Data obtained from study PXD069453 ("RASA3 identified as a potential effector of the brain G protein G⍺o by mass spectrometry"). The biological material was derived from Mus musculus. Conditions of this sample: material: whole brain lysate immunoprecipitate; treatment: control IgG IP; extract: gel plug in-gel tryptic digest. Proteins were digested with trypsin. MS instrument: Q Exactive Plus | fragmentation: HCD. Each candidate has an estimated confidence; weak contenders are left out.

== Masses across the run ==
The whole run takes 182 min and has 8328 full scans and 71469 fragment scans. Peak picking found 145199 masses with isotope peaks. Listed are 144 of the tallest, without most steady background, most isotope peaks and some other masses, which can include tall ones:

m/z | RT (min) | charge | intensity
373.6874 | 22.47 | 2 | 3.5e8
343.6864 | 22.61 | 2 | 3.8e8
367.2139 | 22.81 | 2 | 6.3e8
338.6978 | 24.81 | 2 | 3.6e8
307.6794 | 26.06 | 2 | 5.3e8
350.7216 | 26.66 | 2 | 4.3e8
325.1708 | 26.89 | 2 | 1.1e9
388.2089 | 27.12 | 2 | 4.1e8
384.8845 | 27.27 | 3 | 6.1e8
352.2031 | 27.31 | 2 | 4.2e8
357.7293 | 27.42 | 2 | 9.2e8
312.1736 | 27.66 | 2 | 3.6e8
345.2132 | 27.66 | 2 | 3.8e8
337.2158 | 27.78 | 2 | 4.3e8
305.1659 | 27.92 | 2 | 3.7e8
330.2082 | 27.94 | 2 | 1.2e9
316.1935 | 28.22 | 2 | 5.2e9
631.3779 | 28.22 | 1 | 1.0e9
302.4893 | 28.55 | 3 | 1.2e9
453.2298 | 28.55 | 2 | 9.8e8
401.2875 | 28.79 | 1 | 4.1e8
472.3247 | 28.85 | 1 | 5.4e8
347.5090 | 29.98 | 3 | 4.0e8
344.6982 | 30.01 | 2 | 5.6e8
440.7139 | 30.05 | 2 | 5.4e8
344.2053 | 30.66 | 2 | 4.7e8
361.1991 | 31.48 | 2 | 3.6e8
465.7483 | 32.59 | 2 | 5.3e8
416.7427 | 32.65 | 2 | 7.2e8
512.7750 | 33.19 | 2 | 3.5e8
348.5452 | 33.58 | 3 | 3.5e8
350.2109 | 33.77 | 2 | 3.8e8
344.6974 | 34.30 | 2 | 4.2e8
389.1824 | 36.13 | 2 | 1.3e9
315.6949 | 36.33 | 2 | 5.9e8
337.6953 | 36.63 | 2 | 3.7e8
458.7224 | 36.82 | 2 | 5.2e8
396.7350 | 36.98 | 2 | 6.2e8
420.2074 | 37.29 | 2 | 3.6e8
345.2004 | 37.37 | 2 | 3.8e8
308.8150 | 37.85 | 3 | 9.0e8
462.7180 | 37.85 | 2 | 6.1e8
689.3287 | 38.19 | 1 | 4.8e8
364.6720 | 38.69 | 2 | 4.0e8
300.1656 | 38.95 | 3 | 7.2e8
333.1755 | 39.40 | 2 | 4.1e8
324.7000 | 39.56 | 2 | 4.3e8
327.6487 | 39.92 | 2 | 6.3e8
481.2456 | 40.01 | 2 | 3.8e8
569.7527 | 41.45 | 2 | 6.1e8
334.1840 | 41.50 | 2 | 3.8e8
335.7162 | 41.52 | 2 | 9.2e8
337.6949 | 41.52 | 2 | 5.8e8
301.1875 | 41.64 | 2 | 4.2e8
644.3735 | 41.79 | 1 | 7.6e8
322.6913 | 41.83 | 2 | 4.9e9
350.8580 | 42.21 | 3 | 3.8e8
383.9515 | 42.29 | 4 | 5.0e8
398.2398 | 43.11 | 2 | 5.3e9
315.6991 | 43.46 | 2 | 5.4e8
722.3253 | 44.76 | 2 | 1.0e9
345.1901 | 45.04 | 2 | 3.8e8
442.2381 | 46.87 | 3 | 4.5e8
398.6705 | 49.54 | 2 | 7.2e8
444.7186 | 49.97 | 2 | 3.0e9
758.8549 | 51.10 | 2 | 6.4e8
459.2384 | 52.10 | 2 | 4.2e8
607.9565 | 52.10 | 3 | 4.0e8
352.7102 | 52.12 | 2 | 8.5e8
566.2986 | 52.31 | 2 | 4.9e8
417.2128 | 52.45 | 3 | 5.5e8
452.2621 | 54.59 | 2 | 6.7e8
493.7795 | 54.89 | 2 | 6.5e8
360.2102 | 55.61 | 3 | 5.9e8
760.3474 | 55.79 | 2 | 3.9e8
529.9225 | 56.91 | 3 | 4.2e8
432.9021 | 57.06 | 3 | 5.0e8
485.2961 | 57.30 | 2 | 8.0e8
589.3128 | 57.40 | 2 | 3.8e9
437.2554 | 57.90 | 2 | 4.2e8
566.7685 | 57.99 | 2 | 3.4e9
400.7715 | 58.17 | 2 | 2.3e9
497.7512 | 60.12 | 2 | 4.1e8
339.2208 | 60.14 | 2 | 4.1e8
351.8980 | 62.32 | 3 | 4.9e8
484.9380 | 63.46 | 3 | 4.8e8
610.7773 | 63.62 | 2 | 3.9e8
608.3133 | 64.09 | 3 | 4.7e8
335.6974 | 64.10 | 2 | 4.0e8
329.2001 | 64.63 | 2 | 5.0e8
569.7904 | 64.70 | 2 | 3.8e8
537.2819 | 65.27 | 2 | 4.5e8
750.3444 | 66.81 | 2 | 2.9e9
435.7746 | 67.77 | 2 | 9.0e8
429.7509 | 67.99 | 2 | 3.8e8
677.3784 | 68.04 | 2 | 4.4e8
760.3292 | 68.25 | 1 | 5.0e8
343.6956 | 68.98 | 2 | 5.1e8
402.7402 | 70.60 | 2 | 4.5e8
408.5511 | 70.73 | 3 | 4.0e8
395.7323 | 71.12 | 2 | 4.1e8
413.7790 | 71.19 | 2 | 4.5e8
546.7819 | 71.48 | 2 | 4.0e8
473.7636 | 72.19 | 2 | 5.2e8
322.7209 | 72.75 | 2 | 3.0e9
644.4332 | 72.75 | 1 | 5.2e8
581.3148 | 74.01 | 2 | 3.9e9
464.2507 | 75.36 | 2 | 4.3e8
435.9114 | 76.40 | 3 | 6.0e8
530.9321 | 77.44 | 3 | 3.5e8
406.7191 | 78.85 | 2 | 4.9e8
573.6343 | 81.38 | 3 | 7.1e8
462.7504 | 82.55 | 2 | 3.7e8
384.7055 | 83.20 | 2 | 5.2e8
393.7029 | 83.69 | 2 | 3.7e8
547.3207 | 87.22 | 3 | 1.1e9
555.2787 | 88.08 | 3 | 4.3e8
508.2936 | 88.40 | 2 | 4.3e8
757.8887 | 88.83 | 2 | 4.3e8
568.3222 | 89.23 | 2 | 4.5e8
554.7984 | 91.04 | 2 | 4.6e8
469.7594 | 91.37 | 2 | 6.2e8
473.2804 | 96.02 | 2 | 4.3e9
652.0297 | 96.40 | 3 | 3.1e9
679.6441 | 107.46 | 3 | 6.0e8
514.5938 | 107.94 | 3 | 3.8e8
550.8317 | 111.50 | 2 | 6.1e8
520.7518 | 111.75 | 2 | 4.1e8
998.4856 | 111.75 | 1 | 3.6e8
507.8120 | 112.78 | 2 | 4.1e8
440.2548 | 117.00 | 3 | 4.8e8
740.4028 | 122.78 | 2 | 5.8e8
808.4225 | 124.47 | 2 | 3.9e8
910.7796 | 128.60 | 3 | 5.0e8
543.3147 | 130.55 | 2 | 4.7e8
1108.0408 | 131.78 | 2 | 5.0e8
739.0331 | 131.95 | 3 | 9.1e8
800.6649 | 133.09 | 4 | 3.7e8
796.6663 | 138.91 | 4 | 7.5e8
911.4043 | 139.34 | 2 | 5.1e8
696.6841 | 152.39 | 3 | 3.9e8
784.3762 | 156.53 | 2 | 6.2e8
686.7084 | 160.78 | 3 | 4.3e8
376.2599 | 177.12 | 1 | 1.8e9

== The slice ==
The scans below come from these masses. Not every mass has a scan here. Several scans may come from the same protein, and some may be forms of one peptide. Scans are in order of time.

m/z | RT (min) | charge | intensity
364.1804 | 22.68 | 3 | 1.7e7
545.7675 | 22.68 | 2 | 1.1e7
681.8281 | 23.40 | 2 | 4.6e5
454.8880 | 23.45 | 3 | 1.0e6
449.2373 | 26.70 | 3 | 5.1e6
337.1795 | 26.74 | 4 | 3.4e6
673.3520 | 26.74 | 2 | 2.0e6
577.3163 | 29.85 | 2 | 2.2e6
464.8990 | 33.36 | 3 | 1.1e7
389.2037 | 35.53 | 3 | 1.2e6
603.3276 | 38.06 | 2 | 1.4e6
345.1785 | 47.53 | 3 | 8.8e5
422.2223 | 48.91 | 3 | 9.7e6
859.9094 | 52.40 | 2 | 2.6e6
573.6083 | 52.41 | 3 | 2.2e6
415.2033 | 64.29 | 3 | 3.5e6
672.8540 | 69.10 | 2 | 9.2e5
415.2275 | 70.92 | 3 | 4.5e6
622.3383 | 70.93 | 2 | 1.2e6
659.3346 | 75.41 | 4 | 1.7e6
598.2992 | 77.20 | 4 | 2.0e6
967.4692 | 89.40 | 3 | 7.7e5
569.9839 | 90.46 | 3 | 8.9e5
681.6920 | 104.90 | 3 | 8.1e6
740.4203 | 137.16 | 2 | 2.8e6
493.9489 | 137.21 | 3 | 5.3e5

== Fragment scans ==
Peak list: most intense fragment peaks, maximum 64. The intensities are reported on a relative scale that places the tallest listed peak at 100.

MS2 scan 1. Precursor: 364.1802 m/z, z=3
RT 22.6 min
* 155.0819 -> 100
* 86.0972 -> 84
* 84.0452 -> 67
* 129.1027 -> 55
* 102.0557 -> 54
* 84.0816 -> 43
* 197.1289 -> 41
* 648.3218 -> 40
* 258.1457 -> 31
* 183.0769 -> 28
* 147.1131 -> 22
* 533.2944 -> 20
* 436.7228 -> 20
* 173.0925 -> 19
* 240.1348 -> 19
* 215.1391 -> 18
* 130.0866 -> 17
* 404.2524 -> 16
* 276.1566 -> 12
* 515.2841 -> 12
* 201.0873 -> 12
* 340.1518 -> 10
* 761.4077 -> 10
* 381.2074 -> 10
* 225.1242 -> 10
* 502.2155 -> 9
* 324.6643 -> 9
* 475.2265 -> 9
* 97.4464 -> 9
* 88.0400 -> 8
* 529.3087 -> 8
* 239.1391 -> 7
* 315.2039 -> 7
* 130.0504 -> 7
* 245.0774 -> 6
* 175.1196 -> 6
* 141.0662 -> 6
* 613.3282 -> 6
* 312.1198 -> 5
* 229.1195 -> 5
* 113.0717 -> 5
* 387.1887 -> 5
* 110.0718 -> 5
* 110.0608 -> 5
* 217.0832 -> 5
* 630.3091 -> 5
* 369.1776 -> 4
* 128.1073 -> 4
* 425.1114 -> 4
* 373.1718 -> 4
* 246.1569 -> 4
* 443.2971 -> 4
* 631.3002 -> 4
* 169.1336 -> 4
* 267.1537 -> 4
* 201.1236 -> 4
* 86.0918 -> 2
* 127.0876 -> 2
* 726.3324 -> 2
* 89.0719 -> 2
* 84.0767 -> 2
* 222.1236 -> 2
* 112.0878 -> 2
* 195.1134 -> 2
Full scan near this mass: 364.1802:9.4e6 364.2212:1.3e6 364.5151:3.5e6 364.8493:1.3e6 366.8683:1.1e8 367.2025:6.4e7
Peaks accounted for: 147.11 -> y1 | 276.16 -> y2 | 404.25 -> y3 | 533.29 -> y4 | 267.15 -> y4²⁺ | 648.32 -> y5 | 324.66 -> y5²⁺ | 761.41 -> y6 | 381.21 -> y6²⁺ | 201.09 -> b2 | 129.10 -> y1-H2O | 130.09 -> y1-NH3 | 258.15 -> y2-H2O | 515.28 -> y4-H2O | 630.31 -> y5-H2O | 631.30 -> y5-NH3 | 436.72 -> y7-H2O²⁺ | 183.08 -> b2-H2O | 312.12 -> b3-H2O | 102.06 -> a1 | 173.09 -> a2 | 201.12 -> int. LD-CO | 217.08 -> int. DE-CO | 229.12 -> int. LD | 245.08 -> int. DE | 369.18 -> int. EKE-H2O | 373.17 -> int. DEK | 387.19 -> int. EKE | 502.22 -> int. DEKE | 84.05 -> immonium E-H2O | 84.08 -> immonium K-NH3 | 86.10 -> immonium L/I | 88.04 -> immonium D
Likeliest peptide: EAELDEKEK [99%]

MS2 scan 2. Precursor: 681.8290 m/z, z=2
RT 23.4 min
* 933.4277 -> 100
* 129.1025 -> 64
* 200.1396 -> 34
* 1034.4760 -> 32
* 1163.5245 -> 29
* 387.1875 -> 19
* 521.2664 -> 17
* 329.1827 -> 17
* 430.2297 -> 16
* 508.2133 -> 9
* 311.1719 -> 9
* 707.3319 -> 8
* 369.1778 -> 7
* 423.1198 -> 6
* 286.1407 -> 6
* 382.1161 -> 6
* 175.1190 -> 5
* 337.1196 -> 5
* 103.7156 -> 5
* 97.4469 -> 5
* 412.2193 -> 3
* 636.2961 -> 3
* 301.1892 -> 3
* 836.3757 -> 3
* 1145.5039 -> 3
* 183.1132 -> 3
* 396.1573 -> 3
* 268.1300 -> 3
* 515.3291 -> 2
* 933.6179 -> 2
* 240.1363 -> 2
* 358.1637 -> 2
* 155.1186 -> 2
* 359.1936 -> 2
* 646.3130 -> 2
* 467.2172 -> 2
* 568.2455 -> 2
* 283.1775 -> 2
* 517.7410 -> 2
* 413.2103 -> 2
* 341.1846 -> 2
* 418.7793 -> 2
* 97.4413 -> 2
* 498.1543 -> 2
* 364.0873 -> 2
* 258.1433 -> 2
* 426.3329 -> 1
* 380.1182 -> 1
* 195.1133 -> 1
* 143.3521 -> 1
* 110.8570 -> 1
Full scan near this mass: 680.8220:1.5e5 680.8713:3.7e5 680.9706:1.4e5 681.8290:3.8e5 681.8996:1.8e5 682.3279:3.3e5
Peaks accounted for: 175.12 -> y1 | 521.27 -> y5 | 636.30 -> y6 | 707.33 -> y7 | 836.38 -> y8 | 933.43 -> y9 | 467.22 -> y9²⁺ | 1034.48 -> y10 | 517.74 -> y10²⁺ | 1163.52 -> y11 | 646.31 -> y12²⁺ | 200.14 -> b2 | 329.18 -> b3 | 430.23 -> b4 | 1145.50 -> y11-H2O | 183.11 -> b2-NH3 | 311.17 -> b3-H2O | 412.22 -> b4-H2O | 301.19 -> a3 | 240.14 -> int. KE-H2O | 258.14 -> int. KE | 341.18 -> int. KET-H2O | 359.19 -> int. KET
Likeliest peptide: AKETPEADATSSR [99%]

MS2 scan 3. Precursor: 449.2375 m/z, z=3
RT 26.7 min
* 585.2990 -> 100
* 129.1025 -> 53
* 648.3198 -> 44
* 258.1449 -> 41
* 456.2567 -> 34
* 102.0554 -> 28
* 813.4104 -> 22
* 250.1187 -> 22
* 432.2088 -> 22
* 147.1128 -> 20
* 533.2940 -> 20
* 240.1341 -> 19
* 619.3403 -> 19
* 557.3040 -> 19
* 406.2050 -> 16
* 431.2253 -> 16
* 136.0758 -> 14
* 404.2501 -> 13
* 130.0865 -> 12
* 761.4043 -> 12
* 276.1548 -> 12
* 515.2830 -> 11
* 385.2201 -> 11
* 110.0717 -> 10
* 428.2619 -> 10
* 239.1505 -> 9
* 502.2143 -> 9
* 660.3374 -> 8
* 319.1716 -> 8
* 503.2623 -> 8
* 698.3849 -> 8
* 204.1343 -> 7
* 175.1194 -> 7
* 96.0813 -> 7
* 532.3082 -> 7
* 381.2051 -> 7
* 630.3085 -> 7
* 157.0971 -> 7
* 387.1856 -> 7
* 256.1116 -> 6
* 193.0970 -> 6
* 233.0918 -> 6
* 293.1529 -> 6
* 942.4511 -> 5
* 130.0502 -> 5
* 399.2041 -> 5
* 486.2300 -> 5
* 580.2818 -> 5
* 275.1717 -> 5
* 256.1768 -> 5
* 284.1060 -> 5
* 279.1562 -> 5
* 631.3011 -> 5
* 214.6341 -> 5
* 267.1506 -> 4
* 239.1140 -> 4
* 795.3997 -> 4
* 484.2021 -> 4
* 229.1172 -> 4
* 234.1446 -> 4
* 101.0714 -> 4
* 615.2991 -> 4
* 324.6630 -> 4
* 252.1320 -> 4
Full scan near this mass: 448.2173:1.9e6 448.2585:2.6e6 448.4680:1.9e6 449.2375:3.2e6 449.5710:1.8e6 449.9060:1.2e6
Relative to scan 1, this peptide measures about 255.17 Da heavier. Recurring here: scan 1's y2, y3, y4, y4²⁺, y5, y5²⁺, y6 and y6²⁺. Shifted by that mass: that scan's b2 to 456.26 (b4 here).
Peaks accounted for: 147.11 -> y1 | 276.15 -> y2 | 404.25 -> y3 | 533.29 -> y4 | 267.15 -> y4²⁺ | 648.32 -> y5 | 324.66 -> y5²⁺ | 761.40 -> y6 | 381.21 -> y6²⁺ | 256.18 -> b2 | 385.22 -> b3 | 456.26 -> b4 | 585.30 -> b5 | 293.15 -> b5²⁺ | 698.38 -> b6 | 813.41 -> b7 | 942.45 -> b8 | 129.10 -> y1-H2O | 130.09 -> y1-NH3 | 258.14 -> y2-H2O | 515.28 -> y4-H2O | 630.31 -> y5-H2O | 615.30 -> y10-NH3²⁺ | 239.15 -> b2-NH3 | 795.40 -> b7-H2O | 428.26 -> a4 | 557.30 -> a5 | 229.12 -> int. LD | 387.19 -> int. EKE | 486.23 -> int. REAE | 502.21 -> int. DEKE | 102.06 -> immonium E
Likeliest peptide: VREAELDEKEK [99%]

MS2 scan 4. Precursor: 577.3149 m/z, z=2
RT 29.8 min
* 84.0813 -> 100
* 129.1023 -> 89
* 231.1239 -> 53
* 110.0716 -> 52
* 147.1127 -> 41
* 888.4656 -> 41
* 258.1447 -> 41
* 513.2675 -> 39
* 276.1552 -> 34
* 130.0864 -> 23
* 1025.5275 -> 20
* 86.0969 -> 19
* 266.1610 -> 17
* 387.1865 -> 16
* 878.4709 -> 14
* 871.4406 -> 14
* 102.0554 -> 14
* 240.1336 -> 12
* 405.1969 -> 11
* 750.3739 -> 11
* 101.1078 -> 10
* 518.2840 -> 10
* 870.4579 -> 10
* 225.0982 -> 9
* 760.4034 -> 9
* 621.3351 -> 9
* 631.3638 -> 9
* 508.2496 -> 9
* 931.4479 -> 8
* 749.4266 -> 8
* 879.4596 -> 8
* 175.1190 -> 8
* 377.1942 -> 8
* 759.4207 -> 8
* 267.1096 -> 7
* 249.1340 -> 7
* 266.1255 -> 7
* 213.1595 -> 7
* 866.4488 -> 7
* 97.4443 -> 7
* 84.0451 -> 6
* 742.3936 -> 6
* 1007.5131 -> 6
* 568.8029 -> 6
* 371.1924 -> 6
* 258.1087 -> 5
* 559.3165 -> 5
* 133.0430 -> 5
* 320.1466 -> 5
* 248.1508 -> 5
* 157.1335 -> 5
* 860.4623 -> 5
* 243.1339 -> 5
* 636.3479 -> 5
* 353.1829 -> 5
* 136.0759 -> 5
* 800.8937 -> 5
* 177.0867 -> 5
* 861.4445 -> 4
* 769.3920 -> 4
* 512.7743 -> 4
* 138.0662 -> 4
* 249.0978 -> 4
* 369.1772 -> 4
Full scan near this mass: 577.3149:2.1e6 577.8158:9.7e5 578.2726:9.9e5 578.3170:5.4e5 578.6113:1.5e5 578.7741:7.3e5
Peaks accounted for: 147.11 -> y1 | 276.16 -> y2 | 405.20 -> y3 | 518.28 -> y4 | 631.36 -> y5 | 636.35 -> b5 | 749.43 -> b6 | 878.47 -> b7 | 1007.51 -> b8 | 129.10 -> y1-H2O | 130.09 -> y1-NH3 | 258.14 -> y2-H2O | 387.19 -> y3-H2O | 860.46 -> b7-H2O | 568.80 -> precursor-NH3²⁺ | 84.05 -> immonium E-H2O | 84.08 -> immonium K-NH3 | 86.10 -> immonium L/I | 101.11 -> immonium K | 102.06 -> immonium E | 136.08 -> immonium Y
Likeliest peptide: VM[+15.9949]LYLLEEK [55%]; alternatively IAHVTLNEEK [10%]
More than one sequence is compatible with the scan.

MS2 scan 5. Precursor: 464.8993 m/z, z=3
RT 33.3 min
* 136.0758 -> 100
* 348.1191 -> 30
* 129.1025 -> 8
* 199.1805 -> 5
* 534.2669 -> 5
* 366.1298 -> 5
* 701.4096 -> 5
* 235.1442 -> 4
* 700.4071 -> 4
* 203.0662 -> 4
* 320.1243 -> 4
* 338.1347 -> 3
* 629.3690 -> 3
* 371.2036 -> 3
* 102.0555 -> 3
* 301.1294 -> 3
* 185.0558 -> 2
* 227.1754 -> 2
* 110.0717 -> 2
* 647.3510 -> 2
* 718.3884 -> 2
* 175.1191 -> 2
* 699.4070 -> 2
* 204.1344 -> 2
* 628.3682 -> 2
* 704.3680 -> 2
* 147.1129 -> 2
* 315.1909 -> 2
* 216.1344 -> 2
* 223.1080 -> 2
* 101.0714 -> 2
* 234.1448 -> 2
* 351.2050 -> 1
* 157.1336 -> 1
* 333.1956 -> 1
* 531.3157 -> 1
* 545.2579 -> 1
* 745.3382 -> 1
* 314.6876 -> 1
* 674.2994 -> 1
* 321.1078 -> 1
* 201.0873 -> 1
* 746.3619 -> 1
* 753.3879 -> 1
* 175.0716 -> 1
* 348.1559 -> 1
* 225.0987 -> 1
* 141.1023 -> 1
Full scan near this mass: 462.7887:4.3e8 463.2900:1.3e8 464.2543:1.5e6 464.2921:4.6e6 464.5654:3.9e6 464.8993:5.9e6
Peaks accounted for: no assignments
Likeliest peptide: unidentified

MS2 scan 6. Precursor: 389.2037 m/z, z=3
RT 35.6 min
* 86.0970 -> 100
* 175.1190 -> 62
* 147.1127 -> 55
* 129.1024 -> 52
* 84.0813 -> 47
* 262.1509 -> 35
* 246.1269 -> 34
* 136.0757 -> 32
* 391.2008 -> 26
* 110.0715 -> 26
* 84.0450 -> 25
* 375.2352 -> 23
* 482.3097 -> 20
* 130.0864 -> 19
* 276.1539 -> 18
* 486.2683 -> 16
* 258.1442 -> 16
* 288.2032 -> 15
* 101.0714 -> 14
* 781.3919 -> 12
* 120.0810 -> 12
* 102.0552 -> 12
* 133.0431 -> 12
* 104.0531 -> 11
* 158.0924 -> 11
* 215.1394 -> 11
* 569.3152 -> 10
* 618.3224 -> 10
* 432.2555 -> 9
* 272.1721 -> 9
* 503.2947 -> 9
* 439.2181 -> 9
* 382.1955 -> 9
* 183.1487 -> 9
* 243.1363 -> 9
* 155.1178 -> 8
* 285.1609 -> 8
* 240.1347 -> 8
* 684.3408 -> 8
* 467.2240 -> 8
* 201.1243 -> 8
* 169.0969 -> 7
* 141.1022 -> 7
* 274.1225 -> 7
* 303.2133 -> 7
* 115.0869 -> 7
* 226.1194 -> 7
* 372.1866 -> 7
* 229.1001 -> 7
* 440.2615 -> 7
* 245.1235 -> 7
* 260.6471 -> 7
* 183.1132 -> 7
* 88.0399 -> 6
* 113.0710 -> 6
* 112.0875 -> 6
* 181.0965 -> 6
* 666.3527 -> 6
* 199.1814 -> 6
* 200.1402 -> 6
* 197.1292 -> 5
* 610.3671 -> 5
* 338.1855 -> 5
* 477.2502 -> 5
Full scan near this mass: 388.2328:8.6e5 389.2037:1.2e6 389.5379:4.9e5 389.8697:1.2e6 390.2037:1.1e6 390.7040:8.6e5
Peaks accounted for: 175.12 -> y1 | 262.15 -> y2 | 375.24 -> y3 | 503.29 -> y4 | 618.32 -> y5 | 200.14 -> b2 | 477.25 -> b4 | 158.09 -> y1-NH3 | 245.12 -> y2-NH3 | 486.27 -> y4-NH3 | 183.11 -> b2-NH3 | 84.05 -> immonium Q-NH3 | 84.08 -> immonium K-NH3 | 86.10 -> immonium L/I | 88.04 -> immonium D | 101.07 -> immonium Q | 112.09 -> immonium R-NH3 | 136.08 -> immonium Y
Likeliest peptide: AKNYADQISR [99%]

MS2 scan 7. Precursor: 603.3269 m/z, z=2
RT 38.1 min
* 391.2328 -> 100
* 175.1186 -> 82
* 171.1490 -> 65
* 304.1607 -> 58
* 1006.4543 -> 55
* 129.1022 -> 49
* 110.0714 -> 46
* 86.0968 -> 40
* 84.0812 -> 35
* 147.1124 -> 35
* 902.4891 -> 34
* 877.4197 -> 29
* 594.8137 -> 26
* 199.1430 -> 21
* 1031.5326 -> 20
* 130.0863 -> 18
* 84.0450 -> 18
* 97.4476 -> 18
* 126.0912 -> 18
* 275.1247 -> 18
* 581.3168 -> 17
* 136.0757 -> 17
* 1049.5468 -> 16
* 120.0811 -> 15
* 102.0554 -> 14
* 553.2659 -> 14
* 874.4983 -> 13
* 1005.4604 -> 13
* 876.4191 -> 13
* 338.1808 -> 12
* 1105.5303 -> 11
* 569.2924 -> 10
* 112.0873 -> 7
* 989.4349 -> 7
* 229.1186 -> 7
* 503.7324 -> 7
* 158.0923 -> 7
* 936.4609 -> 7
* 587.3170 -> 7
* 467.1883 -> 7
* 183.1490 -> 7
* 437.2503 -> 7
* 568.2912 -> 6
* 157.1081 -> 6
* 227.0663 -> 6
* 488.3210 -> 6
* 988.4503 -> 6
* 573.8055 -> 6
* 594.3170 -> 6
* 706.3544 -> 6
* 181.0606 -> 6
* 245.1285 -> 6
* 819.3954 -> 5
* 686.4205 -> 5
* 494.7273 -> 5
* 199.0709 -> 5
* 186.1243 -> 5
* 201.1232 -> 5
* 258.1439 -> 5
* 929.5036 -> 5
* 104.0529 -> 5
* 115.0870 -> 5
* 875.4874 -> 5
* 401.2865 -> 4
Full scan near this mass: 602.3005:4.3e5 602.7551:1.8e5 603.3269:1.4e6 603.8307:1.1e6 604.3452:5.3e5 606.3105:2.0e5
Peaks accounted for: 175.12 -> y1 | 304.16 -> y2 | 936.46 -> y8 | 1049.55 -> y9 | 686.42 -> b6 | 902.49 -> b8 | 1031.53 -> b9 | 157.11 -> y1-H2O | 158.09 -> y1-NH3 | 874.50 -> a8 | 594.32 -> precursor-H2O²⁺ | 594.81 -> precursor-NH3²⁺ | 84.05 -> immonium E-H2O | 86.10 -> immonium L/I | 102.06 -> immonium E | 112.09 -> immonium R-NH3
Likeliest peptide: RITTLTSEER [99%]

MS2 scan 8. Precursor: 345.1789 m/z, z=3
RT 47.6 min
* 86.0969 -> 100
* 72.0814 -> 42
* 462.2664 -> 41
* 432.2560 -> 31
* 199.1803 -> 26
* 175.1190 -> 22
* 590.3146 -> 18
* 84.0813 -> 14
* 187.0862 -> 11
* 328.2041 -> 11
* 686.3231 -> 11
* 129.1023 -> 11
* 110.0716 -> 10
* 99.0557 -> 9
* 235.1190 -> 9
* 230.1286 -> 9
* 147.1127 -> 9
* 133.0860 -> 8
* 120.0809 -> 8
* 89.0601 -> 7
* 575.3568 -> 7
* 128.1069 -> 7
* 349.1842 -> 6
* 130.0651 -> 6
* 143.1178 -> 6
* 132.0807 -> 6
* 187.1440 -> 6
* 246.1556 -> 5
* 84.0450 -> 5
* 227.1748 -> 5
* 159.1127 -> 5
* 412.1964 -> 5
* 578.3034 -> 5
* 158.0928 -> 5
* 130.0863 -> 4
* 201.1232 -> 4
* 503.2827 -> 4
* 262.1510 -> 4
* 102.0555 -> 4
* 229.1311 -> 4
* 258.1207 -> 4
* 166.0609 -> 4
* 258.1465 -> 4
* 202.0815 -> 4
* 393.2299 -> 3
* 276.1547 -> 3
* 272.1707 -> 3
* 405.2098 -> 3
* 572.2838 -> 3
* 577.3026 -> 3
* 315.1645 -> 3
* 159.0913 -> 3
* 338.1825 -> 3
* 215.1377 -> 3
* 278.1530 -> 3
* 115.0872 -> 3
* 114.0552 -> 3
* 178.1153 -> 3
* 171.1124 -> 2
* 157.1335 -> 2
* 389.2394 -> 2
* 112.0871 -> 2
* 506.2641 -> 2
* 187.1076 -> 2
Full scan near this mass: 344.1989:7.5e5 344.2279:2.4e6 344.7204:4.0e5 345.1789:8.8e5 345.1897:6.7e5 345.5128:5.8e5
Peaks accounted for: 175.12 -> y1 | 338.18 -> y2 | 572.28 -> y4 | 686.32 -> y5 | 412.20 -> y6²⁺ | 158.09 -> y1-NH3 | 86.10 -> immonium L/I | 110.07 -> immonium H | 112.09 -> immonium R-NH3 | 120.08 -> immonium F
Likeliest peptide: IPHNSFYR [99%]

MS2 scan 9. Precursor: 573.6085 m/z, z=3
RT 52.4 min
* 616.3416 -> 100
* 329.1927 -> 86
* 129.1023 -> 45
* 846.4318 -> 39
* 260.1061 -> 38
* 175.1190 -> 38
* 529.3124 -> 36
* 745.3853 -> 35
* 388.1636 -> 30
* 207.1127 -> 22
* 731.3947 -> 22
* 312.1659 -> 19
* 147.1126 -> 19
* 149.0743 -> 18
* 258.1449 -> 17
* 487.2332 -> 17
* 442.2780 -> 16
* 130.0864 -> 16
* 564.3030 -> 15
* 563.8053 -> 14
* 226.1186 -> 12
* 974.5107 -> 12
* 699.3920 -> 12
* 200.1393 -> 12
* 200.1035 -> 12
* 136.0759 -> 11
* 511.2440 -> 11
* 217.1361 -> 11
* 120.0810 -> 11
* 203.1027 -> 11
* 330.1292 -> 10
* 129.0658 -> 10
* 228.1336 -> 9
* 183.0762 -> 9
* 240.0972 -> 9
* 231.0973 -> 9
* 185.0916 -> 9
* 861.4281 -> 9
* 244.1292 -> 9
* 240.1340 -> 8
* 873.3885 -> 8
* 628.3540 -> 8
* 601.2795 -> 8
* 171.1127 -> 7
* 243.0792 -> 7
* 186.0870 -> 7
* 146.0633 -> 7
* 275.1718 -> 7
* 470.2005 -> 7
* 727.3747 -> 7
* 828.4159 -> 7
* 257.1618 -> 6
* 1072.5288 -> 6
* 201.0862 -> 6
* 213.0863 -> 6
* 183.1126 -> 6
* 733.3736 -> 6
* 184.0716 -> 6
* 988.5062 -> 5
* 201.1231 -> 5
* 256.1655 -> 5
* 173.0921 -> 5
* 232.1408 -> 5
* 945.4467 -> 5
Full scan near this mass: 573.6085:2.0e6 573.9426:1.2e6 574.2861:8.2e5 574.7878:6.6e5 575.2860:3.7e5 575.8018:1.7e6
Peaks accounted for: 175.12 -> y1 | 232.14 -> y2 | 329.19 -> y3 | 442.28 -> y4 | 529.31 -> y5 | 616.34 -> y6 | 745.39 -> y7 | 846.43 -> y8 | 260.11 -> b2 | 388.16 -> b3 | 487.23 -> b4 | 601.28 -> b6 | 873.39 -> b9 | 312.17 -> y3-NH3 | 727.37 -> y7-H2O | 828.42 -> y8-H2O | 243.08 -> b2-NH3 | 183.11 -> int. SL-H2O | 186.09 -> int. GQ | 200.14 -> int. QV-CO | 201.12 -> int. SL | 203.10 -> int. TE-CO | 213.09 -> int. TE-H2O | 228.13 -> int. QV | 231.10 -> int. TE
Likeliest peptide: MQQVGGSGQTESSLPGR [99%]

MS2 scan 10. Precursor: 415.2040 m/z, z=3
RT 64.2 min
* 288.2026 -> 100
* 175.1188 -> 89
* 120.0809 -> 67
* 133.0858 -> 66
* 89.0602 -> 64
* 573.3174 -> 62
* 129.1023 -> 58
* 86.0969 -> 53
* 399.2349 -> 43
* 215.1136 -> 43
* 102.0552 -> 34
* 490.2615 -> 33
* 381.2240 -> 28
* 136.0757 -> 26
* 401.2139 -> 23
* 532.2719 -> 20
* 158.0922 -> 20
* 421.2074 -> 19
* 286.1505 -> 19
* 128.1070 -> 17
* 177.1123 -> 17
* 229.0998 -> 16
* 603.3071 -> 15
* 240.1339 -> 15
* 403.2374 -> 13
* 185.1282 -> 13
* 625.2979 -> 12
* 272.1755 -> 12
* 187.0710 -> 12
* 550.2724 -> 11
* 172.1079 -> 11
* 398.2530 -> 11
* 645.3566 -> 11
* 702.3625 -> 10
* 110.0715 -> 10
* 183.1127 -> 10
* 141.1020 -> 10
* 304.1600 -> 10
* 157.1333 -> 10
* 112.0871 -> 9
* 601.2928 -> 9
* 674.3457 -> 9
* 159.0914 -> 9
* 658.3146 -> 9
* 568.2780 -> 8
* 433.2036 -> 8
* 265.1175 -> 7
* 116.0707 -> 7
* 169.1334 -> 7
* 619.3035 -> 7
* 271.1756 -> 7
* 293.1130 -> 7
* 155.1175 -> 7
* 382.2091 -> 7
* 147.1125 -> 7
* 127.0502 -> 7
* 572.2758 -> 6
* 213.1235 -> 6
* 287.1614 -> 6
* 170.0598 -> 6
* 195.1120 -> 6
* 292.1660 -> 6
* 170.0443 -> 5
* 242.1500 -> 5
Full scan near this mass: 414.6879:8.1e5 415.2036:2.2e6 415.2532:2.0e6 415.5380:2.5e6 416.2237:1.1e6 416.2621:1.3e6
Peaks accounted for: 175.12 -> y1 | 288.20 -> y2 | 490.26 -> y4 | 619.30 -> y5 | 292.17 -> b2 | 421.21 -> b3 | 568.28 -> b4 | 625.30 -> b5 | 158.09 -> y1-NH3 | 271.18 -> y2-NH3 | 601.29 -> y5-H2O | 658.31 -> y6-H2O | 86.10 -> immonium L/I | 102.06 -> immonium E | 112.09 -> immonium R-NH3 | 120.08 -> immonium F | 136.08 -> immonium Y
Likeliest peptide: KYEFGESDLR [99%]

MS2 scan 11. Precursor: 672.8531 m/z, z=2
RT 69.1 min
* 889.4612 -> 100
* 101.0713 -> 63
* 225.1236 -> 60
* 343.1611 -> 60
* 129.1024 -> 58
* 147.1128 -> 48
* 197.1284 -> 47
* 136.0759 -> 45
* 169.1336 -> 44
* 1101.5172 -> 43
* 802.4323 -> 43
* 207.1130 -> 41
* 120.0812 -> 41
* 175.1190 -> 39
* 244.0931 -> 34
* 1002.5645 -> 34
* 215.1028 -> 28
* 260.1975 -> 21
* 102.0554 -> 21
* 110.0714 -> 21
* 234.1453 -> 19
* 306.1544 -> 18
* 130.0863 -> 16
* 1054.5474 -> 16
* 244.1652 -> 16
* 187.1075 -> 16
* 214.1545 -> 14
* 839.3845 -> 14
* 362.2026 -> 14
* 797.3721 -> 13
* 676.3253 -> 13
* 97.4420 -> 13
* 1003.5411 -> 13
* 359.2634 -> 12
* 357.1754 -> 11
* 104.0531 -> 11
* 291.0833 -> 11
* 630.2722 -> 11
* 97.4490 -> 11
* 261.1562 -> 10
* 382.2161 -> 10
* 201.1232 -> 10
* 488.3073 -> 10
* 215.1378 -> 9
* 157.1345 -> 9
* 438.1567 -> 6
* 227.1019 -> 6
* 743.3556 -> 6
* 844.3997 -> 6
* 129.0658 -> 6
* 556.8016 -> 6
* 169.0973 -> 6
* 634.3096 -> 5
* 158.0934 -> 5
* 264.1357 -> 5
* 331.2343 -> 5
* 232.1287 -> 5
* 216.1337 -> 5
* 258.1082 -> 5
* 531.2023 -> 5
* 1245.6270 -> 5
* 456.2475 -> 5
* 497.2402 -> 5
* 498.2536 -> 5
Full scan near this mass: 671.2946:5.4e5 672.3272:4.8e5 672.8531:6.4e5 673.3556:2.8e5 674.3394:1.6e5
Peaks accounted for: 147.11 -> y1 | 260.20 -> y2 | 359.26 -> y3 | 488.31 -> y4 | 802.43 -> y7 | 889.46 -> y8 | 1245.63 -> y11 | 215.10 -> b2 | 343.16 -> b3 | 456.25 -> b4 | 129.10 -> y1-H2O | 130.09 -> y1-NH3 | 556.80 -> y10-H2O²⁺ | 839.38 -> b8-H2O | 187.11 -> a2 | 357.18 -> int. DQL | 101.07 -> immonium Q | 102.06 -> immonium E
Likeliest peptide: VDQLSGEQEVLK [99%]

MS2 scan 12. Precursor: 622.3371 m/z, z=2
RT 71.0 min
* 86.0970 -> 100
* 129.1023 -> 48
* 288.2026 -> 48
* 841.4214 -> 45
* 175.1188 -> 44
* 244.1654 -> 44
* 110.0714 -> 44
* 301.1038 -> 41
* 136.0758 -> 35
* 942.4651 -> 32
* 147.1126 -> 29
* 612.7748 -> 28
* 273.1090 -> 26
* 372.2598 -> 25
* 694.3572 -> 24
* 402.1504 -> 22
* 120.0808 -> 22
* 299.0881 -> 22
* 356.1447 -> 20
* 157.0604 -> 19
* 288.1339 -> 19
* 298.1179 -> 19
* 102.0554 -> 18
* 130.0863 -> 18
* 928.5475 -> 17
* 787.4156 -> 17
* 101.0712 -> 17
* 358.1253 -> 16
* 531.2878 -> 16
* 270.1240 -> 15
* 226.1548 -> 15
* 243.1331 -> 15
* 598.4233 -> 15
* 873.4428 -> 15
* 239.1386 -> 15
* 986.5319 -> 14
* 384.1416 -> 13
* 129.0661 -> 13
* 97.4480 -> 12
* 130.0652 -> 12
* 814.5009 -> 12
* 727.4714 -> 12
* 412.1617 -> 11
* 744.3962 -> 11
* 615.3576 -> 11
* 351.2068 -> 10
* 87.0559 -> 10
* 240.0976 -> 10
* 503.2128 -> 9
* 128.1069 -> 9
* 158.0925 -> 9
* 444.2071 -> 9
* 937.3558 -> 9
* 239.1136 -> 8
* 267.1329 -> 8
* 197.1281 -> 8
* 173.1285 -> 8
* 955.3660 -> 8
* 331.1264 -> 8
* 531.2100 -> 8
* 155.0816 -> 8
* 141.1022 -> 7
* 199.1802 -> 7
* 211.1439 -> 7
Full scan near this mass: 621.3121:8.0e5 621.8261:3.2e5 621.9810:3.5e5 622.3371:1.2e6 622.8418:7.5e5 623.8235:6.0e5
Peaks accounted for: 147.11 -> y1 | 244.17 -> y2 | 372.26 -> y3 | 598.42 -> y5 | 727.47 -> y6 | 814.50 -> y7 | 928.55 -> y8 | 129.10 -> y1-H2O | 130.09 -> y1-NH3 | 226.15 -> y2-H2O | 298.12 -> b2-H2O | 412.16 -> b3-H2O | 102.06 -> a1 | 288.13 -> a2 | 331.13 -> int. NSE | 444.21 -> int. NSEL | 86.10 -> immonium L/I | 87.06 -> immonium N
Likeliest peptide: EWNSELIKPK [99%]

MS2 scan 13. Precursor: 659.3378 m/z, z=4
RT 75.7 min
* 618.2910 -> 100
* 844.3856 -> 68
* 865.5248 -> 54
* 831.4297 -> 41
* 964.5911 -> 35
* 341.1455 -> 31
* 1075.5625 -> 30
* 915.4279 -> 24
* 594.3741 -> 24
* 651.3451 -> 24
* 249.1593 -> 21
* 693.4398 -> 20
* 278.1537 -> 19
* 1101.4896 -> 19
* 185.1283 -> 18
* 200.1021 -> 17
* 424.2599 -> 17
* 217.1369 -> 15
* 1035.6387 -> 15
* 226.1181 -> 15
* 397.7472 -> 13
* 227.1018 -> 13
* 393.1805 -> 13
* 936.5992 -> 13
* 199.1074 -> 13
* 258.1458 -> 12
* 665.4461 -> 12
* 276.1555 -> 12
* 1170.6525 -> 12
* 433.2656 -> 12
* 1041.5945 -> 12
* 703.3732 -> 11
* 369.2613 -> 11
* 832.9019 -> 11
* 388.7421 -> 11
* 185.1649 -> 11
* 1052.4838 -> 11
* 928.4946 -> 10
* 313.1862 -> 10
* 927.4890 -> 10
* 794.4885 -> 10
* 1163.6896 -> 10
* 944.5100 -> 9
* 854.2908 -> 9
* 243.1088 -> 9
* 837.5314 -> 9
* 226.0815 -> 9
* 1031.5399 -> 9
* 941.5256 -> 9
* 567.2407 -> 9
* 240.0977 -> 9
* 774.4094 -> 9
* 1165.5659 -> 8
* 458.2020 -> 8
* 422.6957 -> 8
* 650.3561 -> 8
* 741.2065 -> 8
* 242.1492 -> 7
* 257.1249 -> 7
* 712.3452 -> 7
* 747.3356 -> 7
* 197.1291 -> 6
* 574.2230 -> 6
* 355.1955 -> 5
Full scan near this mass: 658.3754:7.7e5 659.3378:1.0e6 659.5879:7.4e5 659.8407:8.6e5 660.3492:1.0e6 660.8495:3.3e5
Peaks accounted for: 278.15 -> y2 | 393.18 -> y3 | 618.29 -> y5 | 747.34 -> y6 | 844.39 -> y7 | 422.70 -> y7²⁺ | 915.43 -> y8 | 1101.49 -> y10 | 369.26 -> b3 | 594.37 -> b5 | 693.44 -> b6 | 794.49 -> b7 | 397.75 -> b7²⁺ | 865.52 -> b8 | 433.27 -> b8²⁺ | 964.59 -> b9 | 1035.64 -> b10 | 1163.69 -> b11 | 944.51 -> b18²⁺ | 388.74 -> b7-H2O²⁺ | 424.26 -> b8-H2O²⁺ | 185.16 -> a2 | 665.45 -> a6 | 837.53 -> a8 | 936.60 -> a9 | 199.11 -> int. PE-CO | 200.10 -> int. AQ | 226.12 -> int. PQ | 227.10 -> int. PE | 242.15 -> int. AVA | 243.11 -> int. QN | 257.12 -> int. QQ | 341.15 -> int. PQD | 567.24 -> int. PEPQD
Likeliest peptide: VLRPQVTAVAQQNQGEAPEPQDMK [99%]

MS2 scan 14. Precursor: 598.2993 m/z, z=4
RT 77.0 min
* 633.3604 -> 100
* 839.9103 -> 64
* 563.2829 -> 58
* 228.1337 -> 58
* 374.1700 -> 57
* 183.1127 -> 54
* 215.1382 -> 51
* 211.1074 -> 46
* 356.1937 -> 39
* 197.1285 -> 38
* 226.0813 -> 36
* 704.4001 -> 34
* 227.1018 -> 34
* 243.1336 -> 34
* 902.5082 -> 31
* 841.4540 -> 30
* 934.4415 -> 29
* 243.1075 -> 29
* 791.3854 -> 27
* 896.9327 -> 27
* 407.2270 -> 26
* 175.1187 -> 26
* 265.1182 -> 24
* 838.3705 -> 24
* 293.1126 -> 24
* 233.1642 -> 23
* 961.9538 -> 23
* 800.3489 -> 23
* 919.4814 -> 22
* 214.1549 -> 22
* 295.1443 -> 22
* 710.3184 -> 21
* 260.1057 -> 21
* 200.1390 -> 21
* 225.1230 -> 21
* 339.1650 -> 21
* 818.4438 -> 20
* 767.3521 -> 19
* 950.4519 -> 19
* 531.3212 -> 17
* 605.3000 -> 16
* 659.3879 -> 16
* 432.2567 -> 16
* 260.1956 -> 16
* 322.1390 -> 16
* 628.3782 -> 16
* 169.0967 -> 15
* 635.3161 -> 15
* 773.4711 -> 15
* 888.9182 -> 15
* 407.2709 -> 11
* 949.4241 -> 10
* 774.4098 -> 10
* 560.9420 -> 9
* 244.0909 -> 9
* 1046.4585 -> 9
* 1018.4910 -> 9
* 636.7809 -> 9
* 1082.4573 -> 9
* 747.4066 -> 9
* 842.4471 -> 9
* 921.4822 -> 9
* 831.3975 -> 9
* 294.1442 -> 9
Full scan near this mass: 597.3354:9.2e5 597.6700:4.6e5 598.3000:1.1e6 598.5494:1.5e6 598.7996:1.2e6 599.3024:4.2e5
Peaks accounted for: 260.20 -> y2 | 633.36 -> y5 | 704.40 -> y6 | 841.45 -> y7 | 791.39 -> y13²⁺ | 839.91 -> y14²⁺ | 896.93 -> y15²⁺ | 228.13 -> b2 | 356.19 -> b3 | 831.40 -> y14-NH3²⁺ | 211.11 -> b2-NH3 | 339.17 -> b3-NH3 | 200.14 -> a2 | 374.17 -> int. PEF
Likeliest peptide: LNQLENPPQRDEDHAPEFIK [99%]

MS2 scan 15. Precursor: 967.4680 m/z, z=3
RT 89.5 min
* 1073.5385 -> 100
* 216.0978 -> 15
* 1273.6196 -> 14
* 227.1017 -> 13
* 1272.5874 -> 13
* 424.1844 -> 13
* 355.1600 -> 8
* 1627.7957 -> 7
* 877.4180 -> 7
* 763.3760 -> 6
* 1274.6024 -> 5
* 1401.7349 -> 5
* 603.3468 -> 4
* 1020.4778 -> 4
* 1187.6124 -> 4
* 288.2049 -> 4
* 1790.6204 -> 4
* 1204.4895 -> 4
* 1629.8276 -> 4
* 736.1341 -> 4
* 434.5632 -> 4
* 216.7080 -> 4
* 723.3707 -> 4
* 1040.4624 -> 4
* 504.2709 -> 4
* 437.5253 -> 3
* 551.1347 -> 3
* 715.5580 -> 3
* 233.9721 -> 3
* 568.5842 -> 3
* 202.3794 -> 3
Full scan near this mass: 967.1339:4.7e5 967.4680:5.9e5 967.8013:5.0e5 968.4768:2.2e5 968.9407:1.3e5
Peaks accounted for: 288.20 -> y2 | 504.27 -> y4 | 603.35 -> y5 | 763.38 -> y6 | 877.42 -> y7 | 1073.54 -> y9 | 1401.73 -> y12 | 1627.80 -> y14 | 216.10 -> b2 | 1272.59 -> b12 | 227.10 -> int. PE | 355.16 -> int. PEQ
Likeliest peptide: SQDTTNKPQSNAPEQSLPVNC[+57.0215]VSELR with an M+1 precursor [90%]

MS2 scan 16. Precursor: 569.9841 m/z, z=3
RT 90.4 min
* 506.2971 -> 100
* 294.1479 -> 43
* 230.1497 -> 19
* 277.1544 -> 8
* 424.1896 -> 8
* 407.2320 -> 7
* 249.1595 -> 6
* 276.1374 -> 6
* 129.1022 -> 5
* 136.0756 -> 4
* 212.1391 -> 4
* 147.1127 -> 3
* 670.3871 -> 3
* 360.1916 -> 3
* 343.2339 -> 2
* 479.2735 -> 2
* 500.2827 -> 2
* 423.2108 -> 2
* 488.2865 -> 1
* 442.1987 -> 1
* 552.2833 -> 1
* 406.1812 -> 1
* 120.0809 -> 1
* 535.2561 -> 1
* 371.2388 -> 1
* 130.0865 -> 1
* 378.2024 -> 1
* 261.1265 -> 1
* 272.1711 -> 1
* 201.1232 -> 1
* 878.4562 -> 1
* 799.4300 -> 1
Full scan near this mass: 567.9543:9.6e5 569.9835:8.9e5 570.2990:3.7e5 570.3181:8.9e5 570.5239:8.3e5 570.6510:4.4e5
Peaks accounted for: 272.17 -> y2 | 371.24 -> y3 | 500.28 -> y4 | 670.39 -> y6 | 799.43 -> y7 | 201.12 -> a2
Likeliest peptide: EVSRPIVGAEGLEVPR [90%]

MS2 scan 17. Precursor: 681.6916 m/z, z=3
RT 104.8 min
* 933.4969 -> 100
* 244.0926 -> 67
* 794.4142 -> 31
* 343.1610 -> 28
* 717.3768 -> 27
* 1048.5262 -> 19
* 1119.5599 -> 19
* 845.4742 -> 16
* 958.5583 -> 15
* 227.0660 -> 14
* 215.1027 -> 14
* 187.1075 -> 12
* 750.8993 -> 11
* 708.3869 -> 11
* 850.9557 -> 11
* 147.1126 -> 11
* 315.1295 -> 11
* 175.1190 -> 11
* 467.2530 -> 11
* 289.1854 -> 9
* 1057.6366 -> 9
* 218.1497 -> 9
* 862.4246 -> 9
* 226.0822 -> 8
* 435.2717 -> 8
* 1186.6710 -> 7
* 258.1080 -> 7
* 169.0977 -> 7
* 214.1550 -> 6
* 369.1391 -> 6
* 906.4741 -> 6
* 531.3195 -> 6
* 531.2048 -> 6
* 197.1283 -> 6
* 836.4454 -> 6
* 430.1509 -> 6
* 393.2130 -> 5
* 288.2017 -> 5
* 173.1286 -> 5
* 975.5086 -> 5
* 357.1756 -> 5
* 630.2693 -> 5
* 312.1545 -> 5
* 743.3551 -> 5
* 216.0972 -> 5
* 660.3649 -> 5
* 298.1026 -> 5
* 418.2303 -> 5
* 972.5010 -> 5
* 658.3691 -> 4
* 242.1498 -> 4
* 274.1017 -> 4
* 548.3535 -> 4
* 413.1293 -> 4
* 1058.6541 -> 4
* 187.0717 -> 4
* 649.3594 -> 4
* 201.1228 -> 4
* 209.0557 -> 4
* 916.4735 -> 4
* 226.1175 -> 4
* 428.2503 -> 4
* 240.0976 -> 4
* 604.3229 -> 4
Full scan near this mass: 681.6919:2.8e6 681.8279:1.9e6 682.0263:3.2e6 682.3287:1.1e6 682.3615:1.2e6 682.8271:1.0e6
Relative to scan 11, this peptide measures about 698.36 Da heavier. Recurring here: that scan's b2, b3 and y1. Shifted by that mass: that scan's y2 to 958.56 (y9 here), y3 to 1057.64 (y10 here), y4 to 1186.67 (y11 here).
Peaks accounted for: 147.11 -> y1 | 218.15 -> y2 | 289.19 -> y3 | 418.23 -> y4 | 531.32 -> y5 | 660.36 -> y6 | 717.38 -> y7 | 845.47 -> y8 | 958.56 -> y9 | 1057.64 -> y10 | 1186.67 -> y11 | 750.90 -> y14²⁺ | 794.41 -> y15²⁺ | 850.96 -> y16²⁺ | 972.50 -> y18²⁺ | 215.10 -> b2 | 343.16 -> b3 | 201.12 -> y2-NH3 | 649.36 -> y12-NH3²⁺ | 906.47 -> y17-NH3²⁺ | 187.11 -> a2 | 274.10 -> int. SGE | 357.18 -> int. DQL | 428.25 -> int. LKGE
Likeliest peptide: VDQLSGEQEVLKGELEAAK [99%]
Probable co-eluting peptide: DQADPQC[+57.0215]LFLR [z=2] - 175.12 -> y1 | 244.09 -> b2 | 288.20 -> y2 | 315.13 -> b3 | 435.27 -> y3 | 548.35 -> y4 | 708.39 -> y5 | 836.45 -> y6 | 933.50 -> y7 | 1048.53 -> y8 | 1119.56 -> y9

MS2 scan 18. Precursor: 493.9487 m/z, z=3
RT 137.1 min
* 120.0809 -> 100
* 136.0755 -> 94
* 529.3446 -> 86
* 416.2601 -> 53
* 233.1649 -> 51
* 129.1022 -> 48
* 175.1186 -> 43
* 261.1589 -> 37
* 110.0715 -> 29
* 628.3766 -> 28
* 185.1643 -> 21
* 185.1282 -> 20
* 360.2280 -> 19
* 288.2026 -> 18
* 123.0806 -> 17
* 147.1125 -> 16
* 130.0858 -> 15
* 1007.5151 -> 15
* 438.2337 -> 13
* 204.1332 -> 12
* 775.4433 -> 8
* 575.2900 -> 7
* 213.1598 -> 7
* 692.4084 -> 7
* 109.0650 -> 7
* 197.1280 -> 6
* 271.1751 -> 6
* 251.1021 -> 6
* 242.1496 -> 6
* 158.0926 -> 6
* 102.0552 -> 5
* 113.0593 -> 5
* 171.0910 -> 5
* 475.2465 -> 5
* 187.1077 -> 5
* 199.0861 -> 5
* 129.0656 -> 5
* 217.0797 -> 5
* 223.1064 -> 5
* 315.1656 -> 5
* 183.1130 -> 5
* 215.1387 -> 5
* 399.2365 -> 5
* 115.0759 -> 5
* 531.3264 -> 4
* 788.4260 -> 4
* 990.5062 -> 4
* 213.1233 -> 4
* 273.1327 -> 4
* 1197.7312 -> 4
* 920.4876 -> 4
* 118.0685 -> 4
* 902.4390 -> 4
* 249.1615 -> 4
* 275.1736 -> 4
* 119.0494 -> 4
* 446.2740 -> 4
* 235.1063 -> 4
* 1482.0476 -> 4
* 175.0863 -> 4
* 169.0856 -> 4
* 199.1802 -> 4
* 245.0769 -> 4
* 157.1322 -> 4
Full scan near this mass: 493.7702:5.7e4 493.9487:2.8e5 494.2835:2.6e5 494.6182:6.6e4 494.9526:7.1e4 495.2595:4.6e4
Peaks accounted for: 175.12 -> y1 | 288.20 -> y2 | 416.26 -> y3 | 529.34 -> y4 | 692.41 -> y5 | 920.49 -> y7 | 1007.52 -> y8 | 261.16 -> b2 | 360.23 -> b3 | 788.43 -> b7 | 158.09 -> y1-NH3 | 271.18 -> y2-NH3 | 399.24 -> y3-NH3 | 990.51 -> y8-NH3 | 233.16 -> a2 | 185.16 -> int. IV-CO | 213.16 -> int. IV | 242.15 -> int. LQ | 315.17 -> int. LSN | 120.08 -> immonium F | 136.08 -> immonium Y
Likeliest peptide: FIVLSNNYLQIR [99%]

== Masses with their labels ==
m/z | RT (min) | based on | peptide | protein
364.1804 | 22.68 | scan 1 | EAELDEKEK | Ank2
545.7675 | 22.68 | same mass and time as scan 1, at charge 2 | EAELDEKEK | Ank2
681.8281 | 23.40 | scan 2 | AKETPEADATSSR | Mapk8ip3
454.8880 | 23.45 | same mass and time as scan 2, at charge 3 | AKETPEADATSSR | Mapk8ip3
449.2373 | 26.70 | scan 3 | VREAELDEKEK | Ank2
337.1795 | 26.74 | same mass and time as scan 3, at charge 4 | VREAELDEKEK | Ank2
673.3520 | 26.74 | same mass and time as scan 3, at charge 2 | VREAELDEKEK | Ank2
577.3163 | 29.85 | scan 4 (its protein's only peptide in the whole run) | VM[+15.9949]LYLLEEK (uncertain) | Hap1, if the peptide is right (rests on one peptide)
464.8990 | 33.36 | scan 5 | unknown | -
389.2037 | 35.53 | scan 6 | AKNYADQISR | Mapk8ip3 (or a close relative)
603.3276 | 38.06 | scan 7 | RITTLTSEER | Fam107a
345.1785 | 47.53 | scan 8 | IPHNSFYR | Abhd6
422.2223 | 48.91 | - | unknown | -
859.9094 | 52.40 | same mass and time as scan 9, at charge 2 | MQQVGGSGQTESSLPGR | Mapk8ip3
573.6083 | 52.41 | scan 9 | MQQVGGSGQTESSLPGR | Mapk8ip3
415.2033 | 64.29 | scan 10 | KYEFGESDLR | Dync1h1
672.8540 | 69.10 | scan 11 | VDQLSGEQEVLK | Mapk8ip3
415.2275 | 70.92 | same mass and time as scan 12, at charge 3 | EWNSELIKPK | Fam107a
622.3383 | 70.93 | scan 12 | EWNSELIKPK | Fam107a
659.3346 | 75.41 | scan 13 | VLRPQVTAVAQQNQGEAPEPQDMK | Dync1h1
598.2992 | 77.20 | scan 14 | LNQLENPPQRDEDHAPEFIK | Fam107a
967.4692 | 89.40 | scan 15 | SQDTTNKPQSNAPEQSLPVNC[+57.0215]VSELR with an M+1 precursor | Afap1l1
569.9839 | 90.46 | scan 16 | EVSRPIVGAEGLEVPR | Afap1l1
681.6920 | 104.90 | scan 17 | VDQLSGEQEVLKGELEAAK | Mapk8ip3
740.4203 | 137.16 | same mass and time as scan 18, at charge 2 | FIVLSNNYLQIR | Ncam1
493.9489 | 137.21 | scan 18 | FIVLSNNYLQIR | Ncam1

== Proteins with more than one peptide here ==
- Scans 1 and 3: 2 peptides of Isoform 7 of Ankyrin-2 (Ank2, Q8C8R3-7). These scans cover residues 11-21 of its 454 residues.
- Scans 2, 6, 9, 11 and 17: 5 peptides of C-Jun-amino-terminal kinase-interacting protein 3 (Mapk8ip3, Q9ESN9). These scans cover residues 140-149, 184-200, 449-467 and 761-773 of its 1337 residues. 1 of the peptides could also come from a close relative.
- Scans 7, 12 and 14: 3 peptides of Actin-associated protein FAM107A (Fam107a, Q78TU8). These scans cover residues 23-32, 107-126 and 133-142 of its 144 residues.
- Scans 10 and 13: 2 peptides of Cytoplasmic dynein 1 heavy chain 1 (Dync1h1, Q9JHU4). These scans cover residues 481-504 and 4202-4211 of its 4644 residues.
- Scans 15 and 16: 2 peptides of Actin filament-associated protein 1-like 1 (Afap1l1, Q8BZI0). These scans cover residues 313-328 and 717-742 of its 768 residues.